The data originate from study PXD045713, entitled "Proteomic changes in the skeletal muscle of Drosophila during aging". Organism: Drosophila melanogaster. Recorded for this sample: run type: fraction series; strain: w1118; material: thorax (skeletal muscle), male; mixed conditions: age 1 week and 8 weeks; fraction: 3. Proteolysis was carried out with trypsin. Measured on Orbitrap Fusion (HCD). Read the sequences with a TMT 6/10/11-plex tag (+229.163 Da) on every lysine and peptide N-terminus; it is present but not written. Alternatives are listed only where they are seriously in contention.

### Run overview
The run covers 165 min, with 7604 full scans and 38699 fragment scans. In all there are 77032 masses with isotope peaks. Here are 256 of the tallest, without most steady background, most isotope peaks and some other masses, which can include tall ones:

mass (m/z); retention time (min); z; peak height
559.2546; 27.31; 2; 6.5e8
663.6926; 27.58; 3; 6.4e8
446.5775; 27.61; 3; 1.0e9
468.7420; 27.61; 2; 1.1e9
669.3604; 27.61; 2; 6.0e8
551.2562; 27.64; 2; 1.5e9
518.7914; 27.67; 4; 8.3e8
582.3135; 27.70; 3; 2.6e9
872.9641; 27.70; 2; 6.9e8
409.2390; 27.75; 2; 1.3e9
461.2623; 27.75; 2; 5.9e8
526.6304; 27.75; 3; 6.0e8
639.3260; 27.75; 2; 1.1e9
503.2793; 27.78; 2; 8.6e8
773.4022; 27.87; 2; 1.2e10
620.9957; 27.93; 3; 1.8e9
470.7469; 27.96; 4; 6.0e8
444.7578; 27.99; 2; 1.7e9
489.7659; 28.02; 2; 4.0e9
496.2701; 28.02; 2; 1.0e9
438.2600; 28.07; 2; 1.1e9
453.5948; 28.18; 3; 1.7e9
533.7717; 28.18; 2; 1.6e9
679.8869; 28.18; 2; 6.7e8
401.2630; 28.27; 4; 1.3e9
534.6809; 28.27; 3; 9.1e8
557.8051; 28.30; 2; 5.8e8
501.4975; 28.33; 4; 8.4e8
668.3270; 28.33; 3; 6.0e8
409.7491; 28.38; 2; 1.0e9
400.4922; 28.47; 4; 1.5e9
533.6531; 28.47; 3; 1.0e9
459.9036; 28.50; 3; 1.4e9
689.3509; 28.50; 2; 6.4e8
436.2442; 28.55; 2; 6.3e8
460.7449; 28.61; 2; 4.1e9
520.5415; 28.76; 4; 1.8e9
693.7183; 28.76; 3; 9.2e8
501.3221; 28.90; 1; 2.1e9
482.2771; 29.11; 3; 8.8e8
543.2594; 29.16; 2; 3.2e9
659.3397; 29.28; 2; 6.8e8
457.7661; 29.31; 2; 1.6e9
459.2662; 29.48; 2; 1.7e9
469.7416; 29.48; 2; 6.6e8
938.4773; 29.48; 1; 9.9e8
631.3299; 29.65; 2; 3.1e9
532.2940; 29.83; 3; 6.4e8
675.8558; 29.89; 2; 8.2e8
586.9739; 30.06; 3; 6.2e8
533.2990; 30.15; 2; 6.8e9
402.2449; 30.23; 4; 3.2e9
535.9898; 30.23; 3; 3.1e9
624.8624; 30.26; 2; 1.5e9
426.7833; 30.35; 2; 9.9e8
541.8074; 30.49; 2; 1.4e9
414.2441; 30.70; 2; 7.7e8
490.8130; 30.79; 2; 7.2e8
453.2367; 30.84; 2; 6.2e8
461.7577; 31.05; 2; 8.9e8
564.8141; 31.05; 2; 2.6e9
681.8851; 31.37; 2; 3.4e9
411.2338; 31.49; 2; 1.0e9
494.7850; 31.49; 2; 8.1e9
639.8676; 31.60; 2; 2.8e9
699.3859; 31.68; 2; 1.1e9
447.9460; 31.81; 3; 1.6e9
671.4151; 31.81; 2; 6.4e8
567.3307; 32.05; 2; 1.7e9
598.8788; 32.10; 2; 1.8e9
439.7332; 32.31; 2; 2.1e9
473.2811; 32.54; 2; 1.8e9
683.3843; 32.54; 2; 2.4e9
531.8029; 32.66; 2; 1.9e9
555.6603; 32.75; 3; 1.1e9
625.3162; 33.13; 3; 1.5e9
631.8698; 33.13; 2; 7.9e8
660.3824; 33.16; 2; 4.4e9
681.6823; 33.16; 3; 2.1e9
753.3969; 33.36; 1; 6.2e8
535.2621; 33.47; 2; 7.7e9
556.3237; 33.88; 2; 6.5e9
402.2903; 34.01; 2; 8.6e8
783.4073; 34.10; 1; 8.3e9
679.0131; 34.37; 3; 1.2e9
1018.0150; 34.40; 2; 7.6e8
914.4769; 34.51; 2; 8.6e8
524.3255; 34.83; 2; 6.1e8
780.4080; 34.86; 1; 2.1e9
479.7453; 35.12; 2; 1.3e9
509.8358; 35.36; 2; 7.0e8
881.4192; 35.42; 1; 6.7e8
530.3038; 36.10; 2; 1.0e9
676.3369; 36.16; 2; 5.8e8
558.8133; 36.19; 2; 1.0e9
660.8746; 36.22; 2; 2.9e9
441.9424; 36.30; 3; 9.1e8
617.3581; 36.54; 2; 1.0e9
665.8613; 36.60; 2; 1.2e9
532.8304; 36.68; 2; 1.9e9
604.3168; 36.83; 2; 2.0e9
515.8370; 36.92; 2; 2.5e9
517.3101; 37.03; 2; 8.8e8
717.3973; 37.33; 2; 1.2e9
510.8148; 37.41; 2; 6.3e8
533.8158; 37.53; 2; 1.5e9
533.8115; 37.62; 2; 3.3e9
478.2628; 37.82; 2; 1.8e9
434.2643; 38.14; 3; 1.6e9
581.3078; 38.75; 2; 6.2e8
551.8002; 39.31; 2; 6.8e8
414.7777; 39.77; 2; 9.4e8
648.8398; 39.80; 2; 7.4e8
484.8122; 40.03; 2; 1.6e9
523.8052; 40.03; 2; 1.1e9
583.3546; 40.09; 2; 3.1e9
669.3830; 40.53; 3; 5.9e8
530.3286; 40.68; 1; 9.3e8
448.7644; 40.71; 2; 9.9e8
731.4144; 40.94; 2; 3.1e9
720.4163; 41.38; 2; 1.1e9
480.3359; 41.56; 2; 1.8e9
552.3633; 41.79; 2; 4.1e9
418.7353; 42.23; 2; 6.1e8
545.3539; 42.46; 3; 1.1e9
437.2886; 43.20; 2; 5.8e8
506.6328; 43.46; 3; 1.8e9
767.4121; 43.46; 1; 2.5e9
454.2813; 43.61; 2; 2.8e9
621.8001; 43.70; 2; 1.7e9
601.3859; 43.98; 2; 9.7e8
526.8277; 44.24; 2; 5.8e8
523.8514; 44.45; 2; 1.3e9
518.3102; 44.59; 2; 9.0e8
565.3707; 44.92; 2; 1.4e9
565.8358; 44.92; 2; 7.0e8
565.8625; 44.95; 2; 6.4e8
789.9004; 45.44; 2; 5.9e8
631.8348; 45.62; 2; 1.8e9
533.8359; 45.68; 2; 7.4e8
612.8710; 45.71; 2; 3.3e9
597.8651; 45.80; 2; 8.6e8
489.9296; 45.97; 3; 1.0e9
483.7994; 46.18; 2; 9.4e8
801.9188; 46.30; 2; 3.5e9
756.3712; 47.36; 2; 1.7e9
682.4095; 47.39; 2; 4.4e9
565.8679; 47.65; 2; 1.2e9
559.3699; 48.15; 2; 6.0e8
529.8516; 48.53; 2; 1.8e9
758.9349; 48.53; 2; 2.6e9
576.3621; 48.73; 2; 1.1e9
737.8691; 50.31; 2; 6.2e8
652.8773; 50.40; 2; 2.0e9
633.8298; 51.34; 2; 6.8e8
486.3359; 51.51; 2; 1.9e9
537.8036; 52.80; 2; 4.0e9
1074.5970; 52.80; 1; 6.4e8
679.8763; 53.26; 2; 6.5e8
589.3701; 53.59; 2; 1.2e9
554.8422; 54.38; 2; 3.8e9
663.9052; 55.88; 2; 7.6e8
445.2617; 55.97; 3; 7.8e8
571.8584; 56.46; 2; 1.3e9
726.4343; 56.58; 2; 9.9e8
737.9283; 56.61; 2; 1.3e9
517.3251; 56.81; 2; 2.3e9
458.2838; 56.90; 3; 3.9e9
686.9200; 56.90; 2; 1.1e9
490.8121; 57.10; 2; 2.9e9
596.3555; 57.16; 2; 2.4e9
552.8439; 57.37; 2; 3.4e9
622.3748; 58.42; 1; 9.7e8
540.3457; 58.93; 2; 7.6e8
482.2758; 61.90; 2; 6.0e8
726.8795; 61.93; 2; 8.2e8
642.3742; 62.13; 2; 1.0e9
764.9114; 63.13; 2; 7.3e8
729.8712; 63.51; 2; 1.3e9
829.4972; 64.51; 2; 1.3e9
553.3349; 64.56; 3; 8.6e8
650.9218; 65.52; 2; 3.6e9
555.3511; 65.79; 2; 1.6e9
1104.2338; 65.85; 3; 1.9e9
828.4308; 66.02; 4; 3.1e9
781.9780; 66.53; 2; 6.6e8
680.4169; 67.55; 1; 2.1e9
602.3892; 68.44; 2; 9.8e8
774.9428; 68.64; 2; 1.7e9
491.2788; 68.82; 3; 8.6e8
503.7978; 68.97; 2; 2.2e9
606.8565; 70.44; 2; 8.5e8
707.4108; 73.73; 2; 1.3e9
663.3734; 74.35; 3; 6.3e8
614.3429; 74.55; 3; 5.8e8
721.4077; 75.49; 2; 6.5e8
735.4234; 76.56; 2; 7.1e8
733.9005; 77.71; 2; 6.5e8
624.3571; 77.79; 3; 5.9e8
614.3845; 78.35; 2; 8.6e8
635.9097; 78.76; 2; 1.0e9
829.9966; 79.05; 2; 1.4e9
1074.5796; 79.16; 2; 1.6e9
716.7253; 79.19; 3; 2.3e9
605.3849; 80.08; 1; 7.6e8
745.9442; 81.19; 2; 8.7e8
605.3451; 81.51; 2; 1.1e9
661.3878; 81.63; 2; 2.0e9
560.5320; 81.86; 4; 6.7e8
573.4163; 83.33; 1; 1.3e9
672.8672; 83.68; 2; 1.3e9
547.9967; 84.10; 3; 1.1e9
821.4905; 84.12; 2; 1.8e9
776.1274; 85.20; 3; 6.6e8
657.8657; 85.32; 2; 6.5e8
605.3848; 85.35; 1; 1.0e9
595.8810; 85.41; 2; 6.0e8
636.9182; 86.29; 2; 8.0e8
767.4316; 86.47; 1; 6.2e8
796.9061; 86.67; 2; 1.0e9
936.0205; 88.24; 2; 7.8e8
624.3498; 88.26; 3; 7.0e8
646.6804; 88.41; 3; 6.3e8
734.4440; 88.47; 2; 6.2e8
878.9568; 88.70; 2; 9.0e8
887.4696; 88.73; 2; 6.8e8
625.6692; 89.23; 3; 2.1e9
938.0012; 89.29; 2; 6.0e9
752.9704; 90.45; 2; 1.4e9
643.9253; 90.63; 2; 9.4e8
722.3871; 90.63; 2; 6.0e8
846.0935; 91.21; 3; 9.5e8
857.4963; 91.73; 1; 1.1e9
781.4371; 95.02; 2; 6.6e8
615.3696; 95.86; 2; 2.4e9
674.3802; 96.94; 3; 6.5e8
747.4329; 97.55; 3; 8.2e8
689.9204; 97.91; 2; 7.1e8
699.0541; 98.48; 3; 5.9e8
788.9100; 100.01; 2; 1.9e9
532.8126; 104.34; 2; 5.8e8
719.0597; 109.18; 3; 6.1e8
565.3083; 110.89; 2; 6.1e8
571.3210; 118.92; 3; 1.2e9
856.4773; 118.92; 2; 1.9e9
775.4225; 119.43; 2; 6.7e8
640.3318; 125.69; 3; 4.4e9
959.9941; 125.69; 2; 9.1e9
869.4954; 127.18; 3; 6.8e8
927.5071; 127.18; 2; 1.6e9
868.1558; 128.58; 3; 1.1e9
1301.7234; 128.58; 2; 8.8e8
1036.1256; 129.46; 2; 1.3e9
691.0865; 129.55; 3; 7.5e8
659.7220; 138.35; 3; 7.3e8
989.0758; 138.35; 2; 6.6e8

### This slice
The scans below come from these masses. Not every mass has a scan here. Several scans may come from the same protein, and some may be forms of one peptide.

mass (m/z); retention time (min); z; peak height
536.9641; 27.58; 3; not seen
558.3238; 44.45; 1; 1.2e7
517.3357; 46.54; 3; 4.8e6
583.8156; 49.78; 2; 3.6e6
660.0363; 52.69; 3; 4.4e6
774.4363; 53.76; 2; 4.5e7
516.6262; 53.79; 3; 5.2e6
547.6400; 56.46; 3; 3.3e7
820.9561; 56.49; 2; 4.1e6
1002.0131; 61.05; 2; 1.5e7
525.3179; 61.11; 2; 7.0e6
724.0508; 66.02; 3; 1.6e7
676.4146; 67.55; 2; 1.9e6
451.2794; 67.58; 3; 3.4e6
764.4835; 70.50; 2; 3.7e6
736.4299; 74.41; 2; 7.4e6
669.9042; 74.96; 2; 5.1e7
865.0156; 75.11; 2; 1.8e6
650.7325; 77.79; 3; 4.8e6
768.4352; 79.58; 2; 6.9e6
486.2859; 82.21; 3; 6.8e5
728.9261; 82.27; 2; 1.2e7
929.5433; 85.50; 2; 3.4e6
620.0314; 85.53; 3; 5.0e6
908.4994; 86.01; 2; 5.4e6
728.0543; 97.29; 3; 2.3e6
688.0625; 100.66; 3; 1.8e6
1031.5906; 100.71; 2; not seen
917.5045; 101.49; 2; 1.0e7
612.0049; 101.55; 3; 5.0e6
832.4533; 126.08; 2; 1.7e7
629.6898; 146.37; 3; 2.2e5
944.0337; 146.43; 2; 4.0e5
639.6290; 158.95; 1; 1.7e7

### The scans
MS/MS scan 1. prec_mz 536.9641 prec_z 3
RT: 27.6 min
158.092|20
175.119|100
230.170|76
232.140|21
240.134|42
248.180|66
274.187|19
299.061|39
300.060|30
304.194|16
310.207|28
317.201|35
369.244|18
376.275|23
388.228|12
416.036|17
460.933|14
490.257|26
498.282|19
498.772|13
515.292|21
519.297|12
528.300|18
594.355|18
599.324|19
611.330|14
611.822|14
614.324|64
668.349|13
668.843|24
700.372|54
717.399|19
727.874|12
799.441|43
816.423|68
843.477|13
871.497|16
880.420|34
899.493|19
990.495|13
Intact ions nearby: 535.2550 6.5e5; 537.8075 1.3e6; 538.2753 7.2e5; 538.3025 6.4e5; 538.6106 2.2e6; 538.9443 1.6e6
Proposed peptide: RPQQQQPENVR, 0.90
Peak identities:
y1: 175.12
intact tag: 230.17
y5: 614.32
y1-NH3: 158.09
b6^2+: 498.28
y2: 274.19
b3-NH3: 594.36
b8^2+: 611.33
b9^2+: 668.35
y3: 388.23

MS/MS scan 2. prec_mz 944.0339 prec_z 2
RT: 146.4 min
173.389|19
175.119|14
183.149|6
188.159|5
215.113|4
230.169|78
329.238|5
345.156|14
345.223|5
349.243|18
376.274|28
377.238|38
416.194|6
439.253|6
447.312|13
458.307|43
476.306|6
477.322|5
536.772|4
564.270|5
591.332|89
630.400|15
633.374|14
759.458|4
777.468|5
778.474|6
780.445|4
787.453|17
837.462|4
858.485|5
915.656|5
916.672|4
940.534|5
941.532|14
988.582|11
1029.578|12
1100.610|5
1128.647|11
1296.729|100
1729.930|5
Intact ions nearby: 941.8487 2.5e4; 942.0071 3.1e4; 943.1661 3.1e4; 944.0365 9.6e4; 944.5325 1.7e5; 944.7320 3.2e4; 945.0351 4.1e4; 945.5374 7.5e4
Proposed peptide: FVDPVLEVWDIIGR, 0.99
Peak identities:
y11: 1296.73
b3: 591.33
intact tag: 230.17
y4: 458.31
b1: 377.24
a1: 349.24
b5: 787.45
y1: 175.12
b7: 1029.58
b8: 1128.65
PVLE internal: 439.25
b2: 476.31
y3: 345.22
y7: 858.49
y9: 1100.61
y2-NH3: 215.11
a5: 759.46

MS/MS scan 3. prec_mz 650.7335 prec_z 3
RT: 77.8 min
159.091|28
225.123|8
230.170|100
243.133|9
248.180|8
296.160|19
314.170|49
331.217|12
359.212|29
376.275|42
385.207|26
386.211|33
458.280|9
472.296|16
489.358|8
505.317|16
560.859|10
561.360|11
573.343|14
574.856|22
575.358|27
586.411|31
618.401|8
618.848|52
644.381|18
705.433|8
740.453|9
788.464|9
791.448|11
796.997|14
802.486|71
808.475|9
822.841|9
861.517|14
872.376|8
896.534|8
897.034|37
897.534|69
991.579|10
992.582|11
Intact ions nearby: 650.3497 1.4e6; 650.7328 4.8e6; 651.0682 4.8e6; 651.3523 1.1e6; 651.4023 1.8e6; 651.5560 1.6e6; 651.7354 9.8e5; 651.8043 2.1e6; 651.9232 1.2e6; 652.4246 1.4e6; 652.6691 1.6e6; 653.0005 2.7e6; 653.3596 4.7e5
Proposed peptide: ELTAFKPSIEK, 0.99
Peak identities:
intact tag: 230.17
y5: 802.49
y1: 376.28
b1: 359.21
b6^2+ iso1: 575.36
b6^2+: 574.86
b4: 644.38
y2: 505.32
b2: 472.30
b3: 573.34
a1: 331.22
b5: 791.45
y3: 618.40
y4: 705.43

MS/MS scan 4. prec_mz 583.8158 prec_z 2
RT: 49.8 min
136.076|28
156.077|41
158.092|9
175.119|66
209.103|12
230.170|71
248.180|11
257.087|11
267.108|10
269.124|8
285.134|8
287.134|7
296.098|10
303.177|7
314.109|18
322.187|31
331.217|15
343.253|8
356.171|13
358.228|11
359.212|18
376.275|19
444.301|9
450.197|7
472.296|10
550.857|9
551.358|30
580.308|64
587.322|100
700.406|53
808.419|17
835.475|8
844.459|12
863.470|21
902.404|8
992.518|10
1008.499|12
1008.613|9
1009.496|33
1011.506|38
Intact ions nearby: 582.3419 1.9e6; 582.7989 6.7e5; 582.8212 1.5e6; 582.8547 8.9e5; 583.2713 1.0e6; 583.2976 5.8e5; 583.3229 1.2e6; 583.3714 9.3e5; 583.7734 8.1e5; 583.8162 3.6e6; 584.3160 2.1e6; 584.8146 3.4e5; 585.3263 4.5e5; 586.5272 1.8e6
Proposed peptide: ELDLYER, 0.90
Peak identities:
b3: 587.32
intact tag: 230.17
y1: 175.12
y4: 580.31
b4: 700.41
imm Y: 136.08
b5: 863.47
b1: 359.21
y6: 808.42
a1: 331.22
b2: 472.30
b6: 992.52
a2: 444.30
y1-NH3: 158.09
a5: 835.48
y2-NH3: 287.13
y3-NH3: 450.20

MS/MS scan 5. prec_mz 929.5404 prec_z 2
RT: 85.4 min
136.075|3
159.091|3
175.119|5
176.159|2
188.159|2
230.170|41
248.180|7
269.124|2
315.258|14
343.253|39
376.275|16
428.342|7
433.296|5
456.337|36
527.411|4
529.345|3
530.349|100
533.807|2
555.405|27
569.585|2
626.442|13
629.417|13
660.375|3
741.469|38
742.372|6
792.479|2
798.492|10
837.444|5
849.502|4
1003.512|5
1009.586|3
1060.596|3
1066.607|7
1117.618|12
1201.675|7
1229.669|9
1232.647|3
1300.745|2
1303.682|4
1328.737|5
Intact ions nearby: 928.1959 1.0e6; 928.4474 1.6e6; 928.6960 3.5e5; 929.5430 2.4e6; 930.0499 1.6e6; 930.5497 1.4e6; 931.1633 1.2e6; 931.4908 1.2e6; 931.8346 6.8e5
Proposed peptide: LIVADGPNGYVPGK, 0.99
Peak identities:
y3: 530.35
intact tag: 230.17
b1: 343.25
b5: 741.47
b2: 456.34
b3: 555.41
y1: 376.28
a1: 315.26
b4: 626.44
y4: 629.42
y9: 1117.62
b6: 798.49
b10: 1229.67
a2: 428.34
a10: 1201.68
b9: 1066.61
b11: 1328.74
y2: 433.30
y6: 849.50
a3: 527.41
y11: 1303.68
y8: 1060.60
b8: 1009.59
y10: 1232.65
imm Y: 136.08
GPN internal: 269.12
y5: 792.48
a11: 1300.75

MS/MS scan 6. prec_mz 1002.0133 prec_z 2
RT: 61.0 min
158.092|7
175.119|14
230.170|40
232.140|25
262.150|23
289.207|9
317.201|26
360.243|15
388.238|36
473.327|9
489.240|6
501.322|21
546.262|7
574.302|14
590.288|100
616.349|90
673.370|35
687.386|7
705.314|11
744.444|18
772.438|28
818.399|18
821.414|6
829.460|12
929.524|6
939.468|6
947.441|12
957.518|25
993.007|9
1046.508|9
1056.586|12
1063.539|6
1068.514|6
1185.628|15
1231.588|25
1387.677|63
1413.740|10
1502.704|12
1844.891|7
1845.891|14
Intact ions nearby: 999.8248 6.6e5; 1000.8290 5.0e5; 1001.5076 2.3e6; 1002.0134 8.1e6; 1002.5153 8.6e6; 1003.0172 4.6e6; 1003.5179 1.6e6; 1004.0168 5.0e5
Proposed peptide: SALDGVGQVEIDTQEGR, 0.99
Peak identities:
y5: 590.29
b4: 616.35
y13: 1387.68
intact tag: 230.17
b2: 388.24
b5: 673.37
b6: 772.44
b1: 317.20
b8: 957.52
y2: 232.14
y11: 1231.59
b3: 501.32
y7: 818.40
a6: 744.44
b10: 1185.63
a2: 360.24
y1: 175.12
y8: 947.44
b9: 1056.59
y14: 1502.70
b7: 829.46
y6: 705.31
b12: 1413.74
a1: 289.21
a3: 473.33
precursor-H2O^2+: 993.01
y9: 1046.51
y1-NH3: 158.09
y4: 489.24
a8: 929.52

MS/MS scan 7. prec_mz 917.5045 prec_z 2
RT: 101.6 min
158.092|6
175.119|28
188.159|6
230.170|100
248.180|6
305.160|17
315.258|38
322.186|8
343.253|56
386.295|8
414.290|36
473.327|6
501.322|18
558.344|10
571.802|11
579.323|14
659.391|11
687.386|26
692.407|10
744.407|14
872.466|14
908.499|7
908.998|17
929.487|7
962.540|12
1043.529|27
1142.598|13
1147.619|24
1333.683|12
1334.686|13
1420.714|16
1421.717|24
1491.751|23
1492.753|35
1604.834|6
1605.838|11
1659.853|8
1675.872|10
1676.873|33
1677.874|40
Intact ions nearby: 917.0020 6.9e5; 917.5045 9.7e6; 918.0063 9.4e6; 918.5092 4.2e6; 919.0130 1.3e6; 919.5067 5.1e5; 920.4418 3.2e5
Proposed peptide: LASGEGQGNVLGSIFR, 0.99
Peak identities:
intact tag: 230.17
b1: 343.25
a1: 315.26
b2: 414.29
y15 iso1: 1492.75
y1: 175.12
b9: 1043.53
b5: 687.39
y11: 1147.62
y14 iso1: 1421.72
y15: 1491.75
b3: 501.32
precursor-NH3^2+: 909.00
y2-NH3: 305.16
y14: 1420.71
y5: 579.32
b6: 744.41
b7: 872.47
b10: 1142.60
y13 iso1: 1334.69
y9: 962.54
y13: 1333.68
a5: 659.39
y6: 692.41
b4: 558.34
a2: 386.30
y2: 322.19
b8: 929.49
precursor-H2O^2+: 908.50
a3: 473.33
y1-NH3: 158.09

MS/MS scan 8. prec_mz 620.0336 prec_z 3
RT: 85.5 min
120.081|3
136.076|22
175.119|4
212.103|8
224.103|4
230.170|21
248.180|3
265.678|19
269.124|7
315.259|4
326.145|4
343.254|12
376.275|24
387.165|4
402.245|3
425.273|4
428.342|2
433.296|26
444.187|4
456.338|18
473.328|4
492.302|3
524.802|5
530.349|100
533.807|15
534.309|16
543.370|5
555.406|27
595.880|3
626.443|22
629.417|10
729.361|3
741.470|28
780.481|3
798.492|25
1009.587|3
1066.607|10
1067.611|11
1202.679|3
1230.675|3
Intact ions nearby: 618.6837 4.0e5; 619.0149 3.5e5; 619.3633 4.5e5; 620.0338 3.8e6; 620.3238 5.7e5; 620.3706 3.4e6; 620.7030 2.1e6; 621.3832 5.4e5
Same neutral mass as scan 5, at another charge and at about the same time. The peaks in common include that scan's b5, b6, b8, b9, y1, y2, y3 and y4.
Proposed peptide: LIVADGPNGYVPGK, 0.99
Peak identities:
y3: 530.35
b5: 741.47
b3: 555.41
y2: 433.30
b6: 798.49
y1: 376.28
imm Y: 136.08
b4: 626.44
intact tag: 230.17
y3^2+: 265.68
b2: 456.34
b1: 343.25
b9 iso1: 1067.61
y4: 629.42
b9: 1066.61
PN internal: 212.10
GPN internal: 269.12
GPNG internal: 326.15
a1: 315.26
b8: 1009.59
b6-H2O: 780.48
a2: 428.34

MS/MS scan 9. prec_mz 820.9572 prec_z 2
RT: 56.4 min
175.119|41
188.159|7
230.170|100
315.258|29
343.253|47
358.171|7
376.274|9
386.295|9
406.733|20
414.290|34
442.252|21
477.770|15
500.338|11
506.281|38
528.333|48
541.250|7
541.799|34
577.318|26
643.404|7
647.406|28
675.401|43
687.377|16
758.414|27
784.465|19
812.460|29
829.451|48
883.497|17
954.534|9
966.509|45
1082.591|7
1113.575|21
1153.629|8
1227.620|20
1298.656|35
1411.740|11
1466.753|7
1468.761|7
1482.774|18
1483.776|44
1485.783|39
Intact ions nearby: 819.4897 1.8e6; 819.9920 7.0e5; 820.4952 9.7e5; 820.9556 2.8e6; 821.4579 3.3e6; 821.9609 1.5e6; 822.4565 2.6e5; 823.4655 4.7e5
Proposed peptide: LANFHAAGAALAER, 0.99
Peak identities:
intact tag: 230.17
b3: 528.33
y9: 829.45
b1: 343.25
y10: 966.51
b4: 675.40
y1: 175.12
b8^2+: 506.28
y13: 1298.66
b2: 414.29
b9^2+: 541.80
b5: 812.46
a1: 315.26
a4: 647.41
y8: 758.41
b10^2+: 577.32
y11: 1113.58
y12: 1227.62
a5: 784.47
b6: 883.50
y7: 687.38
b7^2+: 477.77
a3: 500.34
b7: 954.53
a2: 386.30
b10: 1153.63
b9: 1082.59
y3-NH3: 358.17

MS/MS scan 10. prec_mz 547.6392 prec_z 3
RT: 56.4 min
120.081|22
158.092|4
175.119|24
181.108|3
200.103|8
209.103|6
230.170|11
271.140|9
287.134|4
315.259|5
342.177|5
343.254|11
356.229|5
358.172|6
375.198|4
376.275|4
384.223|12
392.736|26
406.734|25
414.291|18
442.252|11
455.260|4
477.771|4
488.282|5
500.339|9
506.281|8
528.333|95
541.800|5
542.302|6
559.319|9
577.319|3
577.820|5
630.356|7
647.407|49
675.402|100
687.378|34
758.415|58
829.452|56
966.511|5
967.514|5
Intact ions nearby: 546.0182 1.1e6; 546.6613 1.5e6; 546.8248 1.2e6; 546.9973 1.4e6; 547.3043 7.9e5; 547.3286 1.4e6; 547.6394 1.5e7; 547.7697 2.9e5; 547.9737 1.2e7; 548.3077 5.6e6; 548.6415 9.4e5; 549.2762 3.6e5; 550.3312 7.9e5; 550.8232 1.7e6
Same neutral mass as scan 9, in a different charge state and at about the same time. The peaks in common include that scan's b8^2+, b9^2+, b10^2+, y1, y7, y8, y9 and y10.
Proposed peptide: LANFHAAGAALAER, 0.99
Peak identities:
b4: 675.40
b3: 528.33
y8: 758.42
y9: 829.45
a4: 647.41
y7: 687.38
b5^2+: 406.73
y1: 175.12
imm F: 120.08
b2: 414.29
b1: 343.25
intact tag: 230.17
b6^2+: 442.25
AAGA internal: 271.14
y5: 559.32
a3: 500.34
b8^2+: 506.28
AAG internal: 200.10
y6: 630.36
y3-NH3: 358.17
b9^2+ iso1: 542.30
HA internal: 209.10
a1: 315.26
y4: 488.28
b9^2+: 541.80
y10 iso1: 967.51
y10: 966.51
b7^2+: 477.77
y3: 375.20
y1-NH3: 158.09
y2-NH3: 287.13
b10^2+: 577.32
HA-CO internal: 181.11

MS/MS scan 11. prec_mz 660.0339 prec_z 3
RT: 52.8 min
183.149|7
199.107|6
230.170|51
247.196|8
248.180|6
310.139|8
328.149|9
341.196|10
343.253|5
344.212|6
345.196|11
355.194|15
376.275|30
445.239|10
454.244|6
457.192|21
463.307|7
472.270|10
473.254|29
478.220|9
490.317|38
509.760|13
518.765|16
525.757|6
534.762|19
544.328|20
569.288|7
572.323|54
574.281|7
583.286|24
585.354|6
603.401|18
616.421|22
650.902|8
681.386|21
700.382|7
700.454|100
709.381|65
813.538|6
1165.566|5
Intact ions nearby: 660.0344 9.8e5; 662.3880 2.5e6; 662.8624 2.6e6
Proposed peptide: DQVHPTEEIPLNK, 0.90
Peak identities:
y4: 700.45
b4: 709.38
b3: 572.32
intact tag: 230.17
y2: 490.32
y1: 376.28
b2: 473.25
b8^2+: 583.29
a4: 681.39
PTEE internal: 457.19
a3: 544.33
y3: 603.40
b7^2+: 518.77
b4^2+: 355.19
b7-H2O^2+: 509.76
b1: 345.20
b6-H2O^2+: 445.24
PTE internal: 328.15
PTE-H2O internal: 310.14
b8-H2O^2+: 574.28
PT internal: 199.11
y5: 813.54
b6^2+: 454.24
b8: 1165.57

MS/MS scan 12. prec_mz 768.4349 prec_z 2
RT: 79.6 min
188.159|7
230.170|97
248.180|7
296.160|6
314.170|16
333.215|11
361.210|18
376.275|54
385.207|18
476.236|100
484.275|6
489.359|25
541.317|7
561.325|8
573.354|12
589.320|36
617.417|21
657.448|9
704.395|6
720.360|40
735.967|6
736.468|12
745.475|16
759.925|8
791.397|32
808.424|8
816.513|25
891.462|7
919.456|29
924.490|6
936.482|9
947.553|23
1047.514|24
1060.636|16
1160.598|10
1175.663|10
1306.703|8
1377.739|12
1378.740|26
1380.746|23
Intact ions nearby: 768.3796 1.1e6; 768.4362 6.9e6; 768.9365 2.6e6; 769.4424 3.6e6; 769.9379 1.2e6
Proposed peptide: MDIMAQQLK, 0.99
Peak identities:
b2: 476.24
intact tag: 230.17
y1: 376.28
b4: 720.36
b3: 589.32
b5: 791.40
b6: 919.46
y5: 816.51
y2: 489.36
b7: 1047.51
y6: 947.55
y3: 617.42
b1: 361.21
y4: 745.48
y7: 1060.64
a1: 333.22
y8: 1175.66
b8: 1160.60
a3: 561.33
precursor-NH3^2+: 759.93
a6: 891.46

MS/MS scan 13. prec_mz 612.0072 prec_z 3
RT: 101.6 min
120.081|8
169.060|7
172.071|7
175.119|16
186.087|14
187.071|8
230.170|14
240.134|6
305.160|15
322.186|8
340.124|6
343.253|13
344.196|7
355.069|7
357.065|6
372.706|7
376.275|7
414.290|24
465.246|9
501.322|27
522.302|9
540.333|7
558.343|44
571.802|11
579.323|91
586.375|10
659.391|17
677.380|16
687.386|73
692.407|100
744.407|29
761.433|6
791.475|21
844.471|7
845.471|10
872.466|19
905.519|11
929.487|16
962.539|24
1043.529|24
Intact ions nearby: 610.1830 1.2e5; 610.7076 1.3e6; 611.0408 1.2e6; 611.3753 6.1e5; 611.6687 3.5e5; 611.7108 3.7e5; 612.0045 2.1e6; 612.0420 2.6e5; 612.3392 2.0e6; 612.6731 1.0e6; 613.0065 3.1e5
The same neutral mass as scan 7, at another charge and at about the same time. Recurring here: scan 7's b7, b8, b9, y1, y2, y5, y6 and y9.
Proposed peptide: LASGEGQGNVLGSIFR, 0.99
Peak identities:
y6: 692.41
y5: 579.32
b5: 687.39
b4: 558.34
b6: 744.41
b3: 501.32
y9: 962.54
b9: 1043.53
b2: 414.29
y7: 791.48
b7: 872.47
a5: 659.39
b8: 929.49
y1: 175.12
y2-NH3: 305.16
GQ internal: 186.09
intact tag: 230.17
b1: 343.25
y8: 905.52
y4: 522.30
imm F: 120.08
GE internal: 187.07
y2: 322.19
b4-H2O: 540.33
GN internal: 172.07
a7: 844.47
GE-H2O internal: 169.06

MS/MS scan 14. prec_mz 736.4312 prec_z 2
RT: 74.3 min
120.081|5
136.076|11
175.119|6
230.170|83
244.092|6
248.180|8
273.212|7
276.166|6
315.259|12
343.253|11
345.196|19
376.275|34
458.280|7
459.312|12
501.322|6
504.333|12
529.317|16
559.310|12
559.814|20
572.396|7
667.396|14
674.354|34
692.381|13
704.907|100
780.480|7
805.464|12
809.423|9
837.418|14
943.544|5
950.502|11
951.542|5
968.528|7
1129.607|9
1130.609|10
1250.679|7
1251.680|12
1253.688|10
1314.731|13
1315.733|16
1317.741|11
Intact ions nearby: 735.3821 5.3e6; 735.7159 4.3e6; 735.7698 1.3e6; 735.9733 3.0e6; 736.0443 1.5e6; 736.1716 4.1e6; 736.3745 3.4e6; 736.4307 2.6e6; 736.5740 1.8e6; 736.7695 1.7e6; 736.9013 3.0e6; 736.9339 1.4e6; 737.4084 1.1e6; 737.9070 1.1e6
Proposed peptide: IGEYLYQK, 0.99
Peak identities:
intact tag: 230.17
y1: 376.28
b3: 529.32
y3: 667.40
b4: 692.38
a1: 315.26
y2: 504.33
b5: 805.46
imm Y: 136.08
b1: 343.25
y7 iso1: 1130.61
y7: 1129.61
y4: 780.48
b6: 968.53
a3: 501.32
y5: 943.54

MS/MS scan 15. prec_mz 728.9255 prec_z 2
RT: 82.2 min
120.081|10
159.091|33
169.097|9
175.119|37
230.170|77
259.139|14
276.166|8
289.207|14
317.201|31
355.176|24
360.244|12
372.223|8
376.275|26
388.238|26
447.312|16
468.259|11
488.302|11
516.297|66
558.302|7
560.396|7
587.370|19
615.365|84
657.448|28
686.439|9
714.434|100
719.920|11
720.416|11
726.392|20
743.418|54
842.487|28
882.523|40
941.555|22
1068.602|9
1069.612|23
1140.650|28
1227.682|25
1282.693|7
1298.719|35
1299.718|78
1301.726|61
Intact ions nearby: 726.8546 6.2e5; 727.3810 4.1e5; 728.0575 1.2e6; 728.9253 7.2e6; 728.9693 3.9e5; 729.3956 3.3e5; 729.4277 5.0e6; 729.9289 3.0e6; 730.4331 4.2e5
Proposed peptide: SAQVVPAWLTR, 0.99
Peak identities:
b5: 714.43
b4: 615.37
intact tag: 230.17
b3: 516.30
y6: 743.42
b7: 882.52
y1: 175.12
imm W: 159.09
b1: 317.20
y10: 1140.65
y7: 842.49
b2: 388.24
PAW internal: 355.18
y9: 1069.61
y8: 941.56
y6-NH3: 726.39
a4: 587.37
a1: 289.21
y2-NH3: 259.14
a2: 360.24
PAWL internal: 468.26
precursor-NH3^2+: 720.42
precursor-H2O^2+: 719.92
a3: 488.30
a5: 686.44
b8: 1068.60
PA internal: 169.10
y3-NH3: 372.22
y2: 276.17
y4-NH3: 558.30

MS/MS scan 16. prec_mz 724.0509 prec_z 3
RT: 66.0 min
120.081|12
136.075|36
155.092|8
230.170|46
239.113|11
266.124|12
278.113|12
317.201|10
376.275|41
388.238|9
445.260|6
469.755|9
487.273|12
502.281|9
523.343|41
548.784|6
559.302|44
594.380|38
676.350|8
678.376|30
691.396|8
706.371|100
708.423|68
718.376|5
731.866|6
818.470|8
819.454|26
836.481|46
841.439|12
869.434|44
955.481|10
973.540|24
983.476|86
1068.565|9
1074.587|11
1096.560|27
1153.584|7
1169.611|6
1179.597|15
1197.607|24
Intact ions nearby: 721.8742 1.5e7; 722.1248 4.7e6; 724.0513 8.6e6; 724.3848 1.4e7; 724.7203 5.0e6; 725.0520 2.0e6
Proposed peptide: SAGGGFYNLTHQNAFK, 0.99
Peak identities:
b6: 706.37
b8: 983.48
y4: 708.42
y5: 836.48
intact tag: 230.17
b7: 869.43
b5: 559.30
y2: 523.34
y1: 376.28
y3: 594.38
imm Y: 136.08
a6: 678.38
b9: 1096.56
y5-NH3: 819.45
y6: 973.54
b10: 1197.61
b10-H2O: 1179.60
a7: 841.44
y6^2+: 487.27
imm F: 120.08
YN internal: 278.11
HQ internal: 266.12
y7: 1074.59
TH internal: 239.11
a8: 955.48
b1: 317.20
a9: 1068.57
b2: 388.24
b4: 502.28
y4-NH3: 691.40
b3: 445.26
a10: 1169.61
b12^2+: 731.87
precursor-NH3^3+: 718.38

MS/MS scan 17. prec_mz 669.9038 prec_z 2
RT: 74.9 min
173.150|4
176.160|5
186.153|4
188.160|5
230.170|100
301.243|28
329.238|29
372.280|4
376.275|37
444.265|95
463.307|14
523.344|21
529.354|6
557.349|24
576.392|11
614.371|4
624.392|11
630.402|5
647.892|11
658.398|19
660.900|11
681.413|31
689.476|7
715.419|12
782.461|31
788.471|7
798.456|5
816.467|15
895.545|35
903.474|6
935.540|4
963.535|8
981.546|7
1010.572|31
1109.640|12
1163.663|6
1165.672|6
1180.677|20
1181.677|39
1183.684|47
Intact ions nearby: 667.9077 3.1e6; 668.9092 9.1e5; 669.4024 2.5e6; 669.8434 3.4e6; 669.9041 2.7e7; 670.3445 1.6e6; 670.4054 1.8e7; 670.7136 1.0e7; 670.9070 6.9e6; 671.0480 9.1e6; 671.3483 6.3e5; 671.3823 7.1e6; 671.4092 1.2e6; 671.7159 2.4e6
Proposed peptide: VDLTGTFK, 0.99
Peak identities:
intact tag: 230.17
b2: 444.27
y1: 376.28
y6: 895.55
y5: 782.46
y4: 681.41
y7: 1010.57
b1: 329.24
a1: 301.24
b3: 557.35
y2: 523.34
b4: 658.40
b6: 816.47
b5: 715.42
y3: 624.39
precursor-H2O^2+: 660.90
b7: 963.54
a6: 788.47
a3: 529.35
b6-H2O: 798.46
a4: 630.40
a7: 935.54

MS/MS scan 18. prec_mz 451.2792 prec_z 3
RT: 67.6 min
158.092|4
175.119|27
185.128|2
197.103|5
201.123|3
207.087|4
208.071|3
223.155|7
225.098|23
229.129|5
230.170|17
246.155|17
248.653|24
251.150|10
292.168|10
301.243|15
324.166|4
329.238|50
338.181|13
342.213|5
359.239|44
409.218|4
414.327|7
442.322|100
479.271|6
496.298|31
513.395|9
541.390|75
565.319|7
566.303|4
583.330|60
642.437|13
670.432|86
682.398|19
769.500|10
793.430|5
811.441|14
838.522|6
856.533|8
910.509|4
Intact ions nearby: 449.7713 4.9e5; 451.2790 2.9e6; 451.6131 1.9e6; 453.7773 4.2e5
Proposed peptide: VLVEVSHLAR, 0.99
Peak identities:
b2: 442.32
b4: 670.43
b3: 541.39
y5: 583.33
b1: 329.24
y3: 359.24
y4: 496.30
y1: 175.12
y4^2+: 248.65
SH internal: 225.10
y6: 682.40
y2: 246.16
intact tag: 230.17
a1: 301.24
y7: 811.44
a4: 642.44
SHL internal: 338.18
b5: 769.50
y5^2+: 292.17
HL internal: 251.15
a3: 513.40
b6: 856.53
HL-CO internal: 223.16
a2: 414.33
y5-H2O: 565.32
b6-H2O: 838.52
y4-NH3: 479.27
y3-NH3: 342.21
y2-NH3: 229.13
y7-H2O: 793.43
SH-CO internal: 197.10
y1-NH3: 158.09
VSH internal: 324.17
SHLA internal: 409.22
y5-NH3: 566.30
y8: 910.51
SH-H2O internal: 207.09
LA internal: 185.13

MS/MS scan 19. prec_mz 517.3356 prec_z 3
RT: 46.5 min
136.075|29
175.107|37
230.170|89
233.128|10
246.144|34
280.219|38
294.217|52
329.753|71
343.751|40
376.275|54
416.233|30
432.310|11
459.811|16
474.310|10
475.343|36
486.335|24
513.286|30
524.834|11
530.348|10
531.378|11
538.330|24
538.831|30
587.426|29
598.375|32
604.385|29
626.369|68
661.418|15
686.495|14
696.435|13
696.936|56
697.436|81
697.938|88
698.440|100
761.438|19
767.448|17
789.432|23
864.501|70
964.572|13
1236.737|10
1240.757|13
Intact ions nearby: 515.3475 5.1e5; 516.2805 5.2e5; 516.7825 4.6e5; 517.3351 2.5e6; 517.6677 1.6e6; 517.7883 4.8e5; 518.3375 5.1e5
Proposed peptide: KVPYEVK, 0.99
Peak identities:
intact tag: 230.17
y5: 864.50
y1: 376.28
b1^2+: 294.22
b2^2+: 343.75
y2: 475.34
b5^2+ iso1: 538.83
y3: 604.39
imm Y: 136.08
b1: 587.43
b5^2+: 538.33
y4: 767.45
b2: 686.50

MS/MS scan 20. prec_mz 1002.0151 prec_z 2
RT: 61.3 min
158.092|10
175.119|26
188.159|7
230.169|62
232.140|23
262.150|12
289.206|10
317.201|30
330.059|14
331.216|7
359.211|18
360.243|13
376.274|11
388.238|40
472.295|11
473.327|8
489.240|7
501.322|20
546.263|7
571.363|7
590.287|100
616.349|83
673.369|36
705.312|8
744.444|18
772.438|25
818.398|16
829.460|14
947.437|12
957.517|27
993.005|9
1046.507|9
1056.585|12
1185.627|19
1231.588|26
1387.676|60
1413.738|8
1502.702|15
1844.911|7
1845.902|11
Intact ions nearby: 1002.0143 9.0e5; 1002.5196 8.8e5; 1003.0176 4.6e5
Same precursor as scan 6 and at about the same time. Recurring here: scan 6's y5, y6, y7, y8, y9, y11, y13 and y14.
Proposed peptide: SALDGVGQVEIDTQEGR, 0.99
Peak identities:
y5: 590.29
b4: 616.35
intact tag: 230.17
y13: 1387.68
b2: 388.24
b5: 673.37
b1: 317.20
b8: 957.52
y1: 175.12
y11: 1231.59
b6: 772.44
y2: 232.14
b3: 501.32
b10: 1185.63
a6: 744.44
y7: 818.40
y14: 1502.70
b7: 829.46
a2: 360.24
b9: 1056.59
y8: 947.44
a1: 289.21
y1-NH3: 158.09
y9: 1046.51
precursor-H2O^2+: 993.01
b12: 1413.74
a3: 473.33
y6: 705.31
y4: 489.24

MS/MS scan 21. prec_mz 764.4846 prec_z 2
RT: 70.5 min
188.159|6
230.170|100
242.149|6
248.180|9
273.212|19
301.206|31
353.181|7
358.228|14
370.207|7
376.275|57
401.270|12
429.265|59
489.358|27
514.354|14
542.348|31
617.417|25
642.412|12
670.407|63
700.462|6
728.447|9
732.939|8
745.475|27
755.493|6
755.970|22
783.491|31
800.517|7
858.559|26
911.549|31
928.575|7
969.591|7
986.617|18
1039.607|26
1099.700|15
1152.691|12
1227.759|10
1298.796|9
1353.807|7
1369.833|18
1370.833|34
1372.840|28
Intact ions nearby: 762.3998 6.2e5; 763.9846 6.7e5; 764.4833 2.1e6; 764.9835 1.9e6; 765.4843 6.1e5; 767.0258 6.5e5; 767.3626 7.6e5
Proposed peptide: AQLQLQQLK, 0.99
Peak identities:
intact tag: 230.17
b4: 670.41
b2: 429.27
y1: 376.28
b5: 783.49
b3: 542.35
b1: 301.21
b6: 911.55
y4: 745.48
y2: 489.36
b7: 1039.61
y5: 858.56
y3: 617.42
precursor-NH3^2+: 755.97
a1: 273.21
y6: 986.62
y7: 1099.70
a3: 514.35
a2: 401.27
b8: 1152.69
a4: 642.41
y8: 1227.76
y4-NH3: 728.45
QLQ internal: 370.21
y6-NH3: 969.59
QL internal: 242.15
a5: 755.49

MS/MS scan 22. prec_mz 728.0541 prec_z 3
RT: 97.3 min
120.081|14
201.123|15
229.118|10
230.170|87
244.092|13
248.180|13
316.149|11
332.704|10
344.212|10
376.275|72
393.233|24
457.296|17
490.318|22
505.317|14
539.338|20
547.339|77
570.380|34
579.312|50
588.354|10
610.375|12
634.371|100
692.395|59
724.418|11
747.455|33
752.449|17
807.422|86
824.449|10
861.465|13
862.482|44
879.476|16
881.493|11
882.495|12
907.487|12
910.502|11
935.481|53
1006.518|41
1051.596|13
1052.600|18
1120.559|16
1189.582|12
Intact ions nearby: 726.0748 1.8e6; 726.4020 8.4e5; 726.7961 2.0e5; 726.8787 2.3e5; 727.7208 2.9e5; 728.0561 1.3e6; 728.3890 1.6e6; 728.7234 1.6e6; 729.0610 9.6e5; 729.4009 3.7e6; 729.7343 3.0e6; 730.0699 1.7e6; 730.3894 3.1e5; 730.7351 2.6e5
Proposed peptide: YWLDQANSLDLSGNK, 0.99
Peak identities:
y4: 634.37
intact tag: 230.17
b4: 807.42
y3: 547.34
y1: 376.28
b3: 692.40
b5: 935.48
b2: 579.31
y6: 862.48
b6: 1006.52
y5: 747.46
b1: 393.23
y2: 490.32
b7: 1120.56
SL internal: 201.12
DQ internal: 244.09
b8-H2O: 1189.58
a5: 907.49
SLD internal: 316.15
LD internal: 229.12

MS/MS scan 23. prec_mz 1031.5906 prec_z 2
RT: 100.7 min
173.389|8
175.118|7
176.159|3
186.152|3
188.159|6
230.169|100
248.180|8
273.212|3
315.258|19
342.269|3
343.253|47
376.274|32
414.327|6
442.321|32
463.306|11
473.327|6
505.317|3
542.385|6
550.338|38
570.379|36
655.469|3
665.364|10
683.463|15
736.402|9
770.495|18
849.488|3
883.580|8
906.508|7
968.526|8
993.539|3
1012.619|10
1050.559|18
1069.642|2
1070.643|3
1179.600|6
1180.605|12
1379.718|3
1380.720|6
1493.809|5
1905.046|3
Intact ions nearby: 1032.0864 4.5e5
Proposed peptide: LVQLSLEGSGLADSSK, 0.99
Peak identities:
intact tag: 230.17
b1: 343.25
y3: 550.34
b3: 570.38
y1: 376.27
b2: 442.32
a1: 315.26
b5: 770.50
y9: 1050.56
b4: 683.46
y2: 463.31
y4: 665.36
b7: 1012.62
y5: 736.40
b6: 883.58
y7: 906.51
a2: 414.33
y10: 1179.60
a3: 542.39
y12: 1379.72
y6: 849.49
y8: 993.54
b8 iso1: 1070.64
a4: 655.47
b8: 1069.64

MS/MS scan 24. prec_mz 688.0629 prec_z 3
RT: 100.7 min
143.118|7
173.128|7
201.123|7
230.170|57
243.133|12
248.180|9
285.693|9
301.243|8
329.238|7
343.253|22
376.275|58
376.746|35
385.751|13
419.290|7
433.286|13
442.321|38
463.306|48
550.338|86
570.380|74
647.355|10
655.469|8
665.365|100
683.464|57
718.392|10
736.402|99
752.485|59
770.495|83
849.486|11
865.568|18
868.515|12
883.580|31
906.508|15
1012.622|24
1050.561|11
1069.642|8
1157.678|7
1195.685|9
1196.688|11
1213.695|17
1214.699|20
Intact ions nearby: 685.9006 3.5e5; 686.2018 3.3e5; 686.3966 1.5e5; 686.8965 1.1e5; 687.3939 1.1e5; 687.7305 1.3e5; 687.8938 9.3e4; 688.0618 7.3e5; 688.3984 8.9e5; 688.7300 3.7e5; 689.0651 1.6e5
Same neutral mass as scan 23, in a different charge state and at about the same time. Recurring here: that scan's y1, y2, y3, y4, y5, y6, y7 and y9.
Proposed peptide: LVQLSLEGSGLADSSK, 0.99
Peak identities:
y4: 665.37
y5: 736.40
y3: 550.34
b5: 770.50
b3: 570.38
b5-H2O: 752.49
y1: 376.28
intact tag: 230.17
b4: 683.46
y2: 463.31
b2: 442.32
b6: 883.58
b7: 1012.62
b1: 343.25
b10 iso1: 1214.70
b6-H2O: 865.57
b10: 1213.70
y7: 906.51
LE internal: 243.13
y6: 849.49
b10-H2O iso1: 1196.69
y9: 1050.56
y5-H2O: 718.39
y4-H2O: 647.36
b10-H2O: 1195.69
b8: 1069.64
a4: 655.47
LS-CO internal: 173.13
LS internal: 201.12

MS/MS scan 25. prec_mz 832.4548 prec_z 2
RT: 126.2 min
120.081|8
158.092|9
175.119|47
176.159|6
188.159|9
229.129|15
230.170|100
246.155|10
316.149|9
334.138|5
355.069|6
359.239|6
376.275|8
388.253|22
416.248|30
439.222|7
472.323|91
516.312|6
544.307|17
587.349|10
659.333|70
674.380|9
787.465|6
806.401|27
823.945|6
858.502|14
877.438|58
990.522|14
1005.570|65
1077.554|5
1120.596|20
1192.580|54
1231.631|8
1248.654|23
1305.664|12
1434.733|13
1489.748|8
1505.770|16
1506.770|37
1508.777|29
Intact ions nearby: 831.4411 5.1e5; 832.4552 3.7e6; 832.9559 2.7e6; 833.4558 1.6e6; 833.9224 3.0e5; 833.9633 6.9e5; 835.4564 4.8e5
Proposed peptide: WQDFALSDLIAR, 0.99
Peak identities:
intact tag: 230.17
y4: 472.32
b3: 659.33
y9: 1005.57
b5: 877.44
b8: 1192.58
y1: 175.12
b1: 416.25
b4: 806.40
y11: 1248.65
a1: 388.25
y10: 1120.60
b2: 544.31
y2-NH3: 229.13
b6: 990.52
y8: 858.50
b9: 1305.66
y5: 587.35
y2: 246.16
LSD internal: 316.15
y6: 674.38
y1-NH3: 158.09
imm F: 120.08
y11-NH3: 1231.63
y7: 787.47
y3: 359.24
a2: 516.31
precursor-NH3^2+: 823.95
DFA internal: 334.14
b7: 1077.55

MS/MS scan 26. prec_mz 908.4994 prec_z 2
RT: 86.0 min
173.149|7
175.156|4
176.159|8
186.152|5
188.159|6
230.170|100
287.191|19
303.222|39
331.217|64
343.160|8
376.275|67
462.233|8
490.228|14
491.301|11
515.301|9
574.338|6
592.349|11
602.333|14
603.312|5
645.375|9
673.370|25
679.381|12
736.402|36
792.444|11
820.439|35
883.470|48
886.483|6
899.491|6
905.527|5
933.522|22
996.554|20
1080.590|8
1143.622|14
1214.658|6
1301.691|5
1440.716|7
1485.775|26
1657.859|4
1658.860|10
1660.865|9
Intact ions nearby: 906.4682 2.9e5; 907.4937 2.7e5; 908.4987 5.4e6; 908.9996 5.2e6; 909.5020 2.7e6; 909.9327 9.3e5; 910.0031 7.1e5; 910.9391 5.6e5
Proposed peptide: TPSSAFIFGSTDK, 0.99
Peak identities:
intact tag: 230.17
y1: 376.28
b1: 331.22
y6: 883.47
a1: 303.22
y5: 736.40
b6: 820.44
y12: 1485.78
b5: 673.37
b7: 933.52
y7: 996.55
y8: 1143.62
b4: 602.33
PSSAF internal: 490.23
y4: 679.38
y2: 491.30
y3: 592.35
a6: 792.44
a5: 645.38
b3: 515.30
b8: 1080.59
PSSA internal: 343.16
b12: 1440.72
y3-H2O: 574.34
y9: 1214.66
precursor-H2O^2+: 899.49
a7: 905.53
PSSAFI internal: 603.31
y10: 1301.69

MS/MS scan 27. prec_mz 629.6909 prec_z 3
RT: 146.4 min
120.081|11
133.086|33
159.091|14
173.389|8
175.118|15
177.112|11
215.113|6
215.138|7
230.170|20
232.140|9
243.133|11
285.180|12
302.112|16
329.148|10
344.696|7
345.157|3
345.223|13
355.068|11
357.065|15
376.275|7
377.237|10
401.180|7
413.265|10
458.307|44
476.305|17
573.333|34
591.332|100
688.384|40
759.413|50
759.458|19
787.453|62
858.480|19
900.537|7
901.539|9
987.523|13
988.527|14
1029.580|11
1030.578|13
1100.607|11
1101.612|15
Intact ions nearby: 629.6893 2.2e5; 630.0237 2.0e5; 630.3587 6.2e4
Same neutral mass as scan 2, in a different charge state and at about the same time. Recurring here: that scan's b3, b5, b7, y1, y3, y4, y7 and y9.
Proposed peptide: FVDPVLEVWDIIGR, 0.99
Peak identities:
b3: 591.33
b5: 787.45
y6: 759.41
y4: 458.31
b4: 688.38
y5: 573.33
intact tag: 230.17
a5: 759.46
y7: 858.48
b2: 476.31
WD internal: 302.11
y1: 175.12
y8 iso1: 988.53
imm W: 159.09
y8: 987.52
y3: 345.22
b7 iso1: 1030.58
imm F: 120.08
b7: 1029.58
y9: 1100.61
LE internal: 243.13
b1: 377.24
y2: 232.14
LE-CO internal: 215.14
VWD internal: 401.18
b6: 900.54
y2-NH3: 215.11

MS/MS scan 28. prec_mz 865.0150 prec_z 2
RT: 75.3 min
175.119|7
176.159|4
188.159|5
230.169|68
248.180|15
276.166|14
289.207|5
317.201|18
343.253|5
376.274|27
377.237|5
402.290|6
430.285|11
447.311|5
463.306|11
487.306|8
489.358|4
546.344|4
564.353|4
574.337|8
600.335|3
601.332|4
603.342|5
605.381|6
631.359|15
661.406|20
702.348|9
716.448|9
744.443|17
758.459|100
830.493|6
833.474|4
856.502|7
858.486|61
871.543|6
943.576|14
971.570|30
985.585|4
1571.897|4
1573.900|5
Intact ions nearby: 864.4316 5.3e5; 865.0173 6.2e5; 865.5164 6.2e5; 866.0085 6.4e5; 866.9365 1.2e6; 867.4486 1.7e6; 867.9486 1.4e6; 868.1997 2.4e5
Proposed peptide: SLGSGLNLPPTSK, 0.99
Peak identities:
y5: 758.46
intact tag: 230.17
b7: 858.49
b8: 971.57
y1: 376.27
y4: 661.41
b1: 317.20
b6: 744.44
b5: 631.36
a8: 943.58
b2: 430.29
y2: 463.31
a6: 716.45
b3: 487.31
b4: 574.34
precursor-NH3^2+: 856.50
a2: 402.29
a7: 830.49
y6: 871.54
a1: 289.21
y3: 564.35
y3-H2O: 546.34
y7: 985.59

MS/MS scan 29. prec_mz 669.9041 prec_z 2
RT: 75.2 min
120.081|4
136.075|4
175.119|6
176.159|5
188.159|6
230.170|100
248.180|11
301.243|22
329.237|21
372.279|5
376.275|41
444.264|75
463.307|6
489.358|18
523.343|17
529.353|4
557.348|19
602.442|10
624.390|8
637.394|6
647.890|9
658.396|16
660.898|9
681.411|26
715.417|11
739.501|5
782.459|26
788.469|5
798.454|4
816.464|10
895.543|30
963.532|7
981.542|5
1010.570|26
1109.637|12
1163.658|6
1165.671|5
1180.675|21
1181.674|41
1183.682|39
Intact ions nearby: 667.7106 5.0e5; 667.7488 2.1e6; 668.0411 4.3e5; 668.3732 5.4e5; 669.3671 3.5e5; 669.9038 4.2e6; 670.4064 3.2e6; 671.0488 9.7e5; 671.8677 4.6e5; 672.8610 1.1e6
Same precursor as scan 17 and at about the same time. The peaks in common include that scan's b7, y1, y2, y3, y4, y5, y6 and y7.
Proposed peptide: VDLTGTFK, 0.99
Peak identities:
intact tag: 230.17
b2: 444.26
y1: 376.28
y6: 895.54
y4: 681.41
y5: 782.46
y7: 1010.57
a1: 301.24
b1: 329.24
b3: 557.35
y2: 523.34
b4: 658.40
b5: 715.42
b6: 816.46
precursor-H2O^2+: 660.90
y3: 624.39
b7: 963.53
a6: 788.47
a3: 529.35
imm F: 120.08
b6-H2O: 798.45

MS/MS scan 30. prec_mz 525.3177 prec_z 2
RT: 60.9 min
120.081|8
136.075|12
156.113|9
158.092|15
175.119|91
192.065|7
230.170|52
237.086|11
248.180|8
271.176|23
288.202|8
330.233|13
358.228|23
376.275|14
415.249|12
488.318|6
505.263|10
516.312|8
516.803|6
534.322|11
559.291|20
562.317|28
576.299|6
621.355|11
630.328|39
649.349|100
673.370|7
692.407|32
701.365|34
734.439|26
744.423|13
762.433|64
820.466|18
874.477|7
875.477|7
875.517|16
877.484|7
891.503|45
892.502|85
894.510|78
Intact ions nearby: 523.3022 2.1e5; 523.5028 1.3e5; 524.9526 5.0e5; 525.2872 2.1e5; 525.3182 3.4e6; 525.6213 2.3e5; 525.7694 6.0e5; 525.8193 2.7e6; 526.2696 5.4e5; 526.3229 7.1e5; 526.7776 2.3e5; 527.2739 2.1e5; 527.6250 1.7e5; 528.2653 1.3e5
Proposed peptide: QGFSILR, 0.99
Peak identities:
b4: 649.35
y1: 175.12
b5: 762.43
intact tag: 230.17
y6: 692.41
b3: 562.32
a5: 734.44
b1: 358.23
y2-NH3: 271.18
b6: 875.52
y1-NH3: 158.09
b5-H2O: 744.42
a1: 330.23
b2: 415.25
a3: 534.32
a4: 621.36
imm F: 120.08
y2: 288.20
precursor-H2O^2+: 516.31
precursor-NH3^2+: 516.80
y4: 488.32

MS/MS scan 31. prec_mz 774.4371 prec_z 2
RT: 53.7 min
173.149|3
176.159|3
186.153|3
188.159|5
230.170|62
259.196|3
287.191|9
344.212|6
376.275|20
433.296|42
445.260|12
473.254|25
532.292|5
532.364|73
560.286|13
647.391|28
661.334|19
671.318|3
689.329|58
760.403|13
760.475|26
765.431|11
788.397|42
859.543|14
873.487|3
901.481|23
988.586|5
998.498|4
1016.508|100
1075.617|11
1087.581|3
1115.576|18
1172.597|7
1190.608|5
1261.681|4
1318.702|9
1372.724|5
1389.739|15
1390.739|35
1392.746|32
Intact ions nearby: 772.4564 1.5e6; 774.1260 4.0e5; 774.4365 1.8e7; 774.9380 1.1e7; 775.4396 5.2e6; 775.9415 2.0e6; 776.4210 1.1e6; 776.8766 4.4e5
Proposed peptide: GGESEVLDVGK, 0.99
Peak identities:
b8: 1016.51
y3: 532.36
intact tag: 230.17
b5: 689.33
b6: 788.40
y2: 433.30
y4: 647.39
y5: 760.48
b3: 473.25
b7: 901.48
y1: 376.28
a5: 661.33
b9: 1115.58
y6: 859.54
b4: 560.29
a6: 760.40
a3: 445.26
y8: 1075.62
precursor-H2O^2+: 765.43
b1: 287.19
b10: 1172.60
b2: 344.21
a4: 532.29
y7: 988.59
b8-H2O: 998.50
y10: 1261.68
a1: 259.20
b5-H2O: 671.32
a7: 873.49
a9: 1087.58

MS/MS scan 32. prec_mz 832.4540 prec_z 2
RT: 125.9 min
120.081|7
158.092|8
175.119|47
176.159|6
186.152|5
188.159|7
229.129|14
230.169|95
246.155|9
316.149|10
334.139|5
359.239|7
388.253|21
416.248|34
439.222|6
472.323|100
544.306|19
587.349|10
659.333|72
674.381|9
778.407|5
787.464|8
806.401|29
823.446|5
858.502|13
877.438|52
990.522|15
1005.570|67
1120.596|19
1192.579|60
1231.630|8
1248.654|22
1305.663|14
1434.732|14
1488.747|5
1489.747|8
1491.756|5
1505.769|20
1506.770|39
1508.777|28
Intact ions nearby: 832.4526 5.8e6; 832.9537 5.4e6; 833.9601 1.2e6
Same precursor as scan 25 and at about the same time. Shared peaks include that scan's y4, y5, y6, y7, y8, y9, y10 and y11.
Proposed peptide: WQDFALSDLIAR, 0.99
Peak identities:
y4: 472.32
intact tag: 230.17
b3: 659.33
y9: 1005.57
b8: 1192.58
b5: 877.44
y1: 175.12
b1: 416.25
b4: 806.40
y11: 1248.65
a1: 388.25
y10: 1120.60
b2: 544.31
b6: 990.52
b9: 1305.66
y2-NH3: 229.13
y8: 858.50
y5: 587.35
LSD internal: 316.15
y2: 246.16
y6: 674.38
y1-NH3: 158.09
y7: 787.46
y11-NH3: 1231.63
y3: 359.24
imm F: 120.08
precursor-H2O^2+: 823.45
DFA internal: 334.14
a4: 778.41

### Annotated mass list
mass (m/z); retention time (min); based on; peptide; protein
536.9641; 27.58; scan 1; RPQQQQPENVR; a variant or close relative of kst
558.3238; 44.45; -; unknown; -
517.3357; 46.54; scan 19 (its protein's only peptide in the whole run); KVPYEVK; Vajk4 (rests on one peptide)
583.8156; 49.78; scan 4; ELDLYER; AT04450p (Q8T4C5)
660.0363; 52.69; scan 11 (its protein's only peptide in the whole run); DQVHPTEEIPLNK; LD45603p (Q9VU13) (rests on one peptide)
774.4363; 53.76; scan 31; GGESEVLDVGK; Nup358
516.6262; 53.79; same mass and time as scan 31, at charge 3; GGESEVLDVGK; Nup358
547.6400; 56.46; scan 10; LANFHAAGAALAER; AT04450p (Q8T4C5)
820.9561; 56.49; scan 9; LANFHAAGAALAER; AT04450p (Q8T4C5)
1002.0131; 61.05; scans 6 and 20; SALDGVGQVEIDTQEGR; CCS-RA
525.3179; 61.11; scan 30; QGFSILR; Nup358
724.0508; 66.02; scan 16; SAGGGFYNLTHQNAFK; Nup358
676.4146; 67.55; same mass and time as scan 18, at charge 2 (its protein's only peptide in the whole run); VLVEVSHLAR; Cubn (rests on one peptide)
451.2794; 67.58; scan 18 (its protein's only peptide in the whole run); VLVEVSHLAR; Cubn (rests on one peptide)
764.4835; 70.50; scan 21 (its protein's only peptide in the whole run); AQLQLQQLK; BCAS2 (rests on one peptide)
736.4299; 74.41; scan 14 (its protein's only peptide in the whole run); IGEYLYQK; stmA (rests on one peptide)
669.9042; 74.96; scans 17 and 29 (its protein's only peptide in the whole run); VDLTGTFK; Fatp1 (rests on one peptide)
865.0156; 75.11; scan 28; SLGSGLNLPPTSK; Nup358
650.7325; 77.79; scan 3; ELTAFKPSIEK; kst
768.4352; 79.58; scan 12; MDIMAQQLK; Rbcn-3A
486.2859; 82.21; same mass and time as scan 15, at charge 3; SAQVVPAWLTR; AT04450p (Q8T4C5)
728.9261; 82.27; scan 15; SAQVVPAWLTR; AT04450p (Q8T4C5)
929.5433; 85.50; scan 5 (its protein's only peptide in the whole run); LIVADGPNGYVPGK; fat-spondin (rests on one peptide)
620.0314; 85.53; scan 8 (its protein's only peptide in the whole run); LIVADGPNGYVPGK; fat-spondin (rests on one peptide)
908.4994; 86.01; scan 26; TPSSAFIFGSTDK; Nup358
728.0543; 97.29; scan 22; YWLDQANSLDLSGNK; Nup358
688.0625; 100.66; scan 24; LVQLSLEGSGLADSSK; Nup358
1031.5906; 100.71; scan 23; LVQLSLEGSGLADSSK; Nup358
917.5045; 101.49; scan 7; LASGEGQGNVLGSIFR; Nup358
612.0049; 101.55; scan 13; LASGEGQGNVLGSIFR; Nup358
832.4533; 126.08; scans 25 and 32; WQDFALSDLIAR; Rbcn-3A
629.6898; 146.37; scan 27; FVDPVLEVWDIIGR; CCS-RA
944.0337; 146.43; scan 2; FVDPVLEVWDIIGR; CCS-RA
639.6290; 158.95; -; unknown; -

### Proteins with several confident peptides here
- Scans 1 and 3: 2 peptides of Karst, isoform E (kst, A8JNJ6) or of its close relatives.
- Scans 2, 6, 20 and 27: 2 peptides of Extracellular superoxide dismutase [Cu-Zn] (CCS-RA, C6TP82). These scans cover residues 37-53 and 191-204 of its 276 residues.
- Scans 4, 9, 10 and 15: 3 peptides of AT04450p (CG11891, Q8T4C5). These scans cover residues 8-18, 100-106 and 170-183 of its 420 residues.
- Scans 7, 13, 16, 22, 23, 24, 26, 28, 30 and 31: 8 peptides of E3 SUMO-protein ligase RanBP2 (Nup358, A0A0B4K7J2). These scans cover residues 119-133, 253-268, 670-676, 1927-1939, 2183-2193, 2253-2265, 2281-2296 and 2515-2530 of its 2718 residues.
- Scans 12, 25 and 32: 2 peptides of Uncharacterized protein DmX (Rbcn-3A, Q24593). These scans cover residues 2360-2368 and 2931-2942 of its 3429 residues.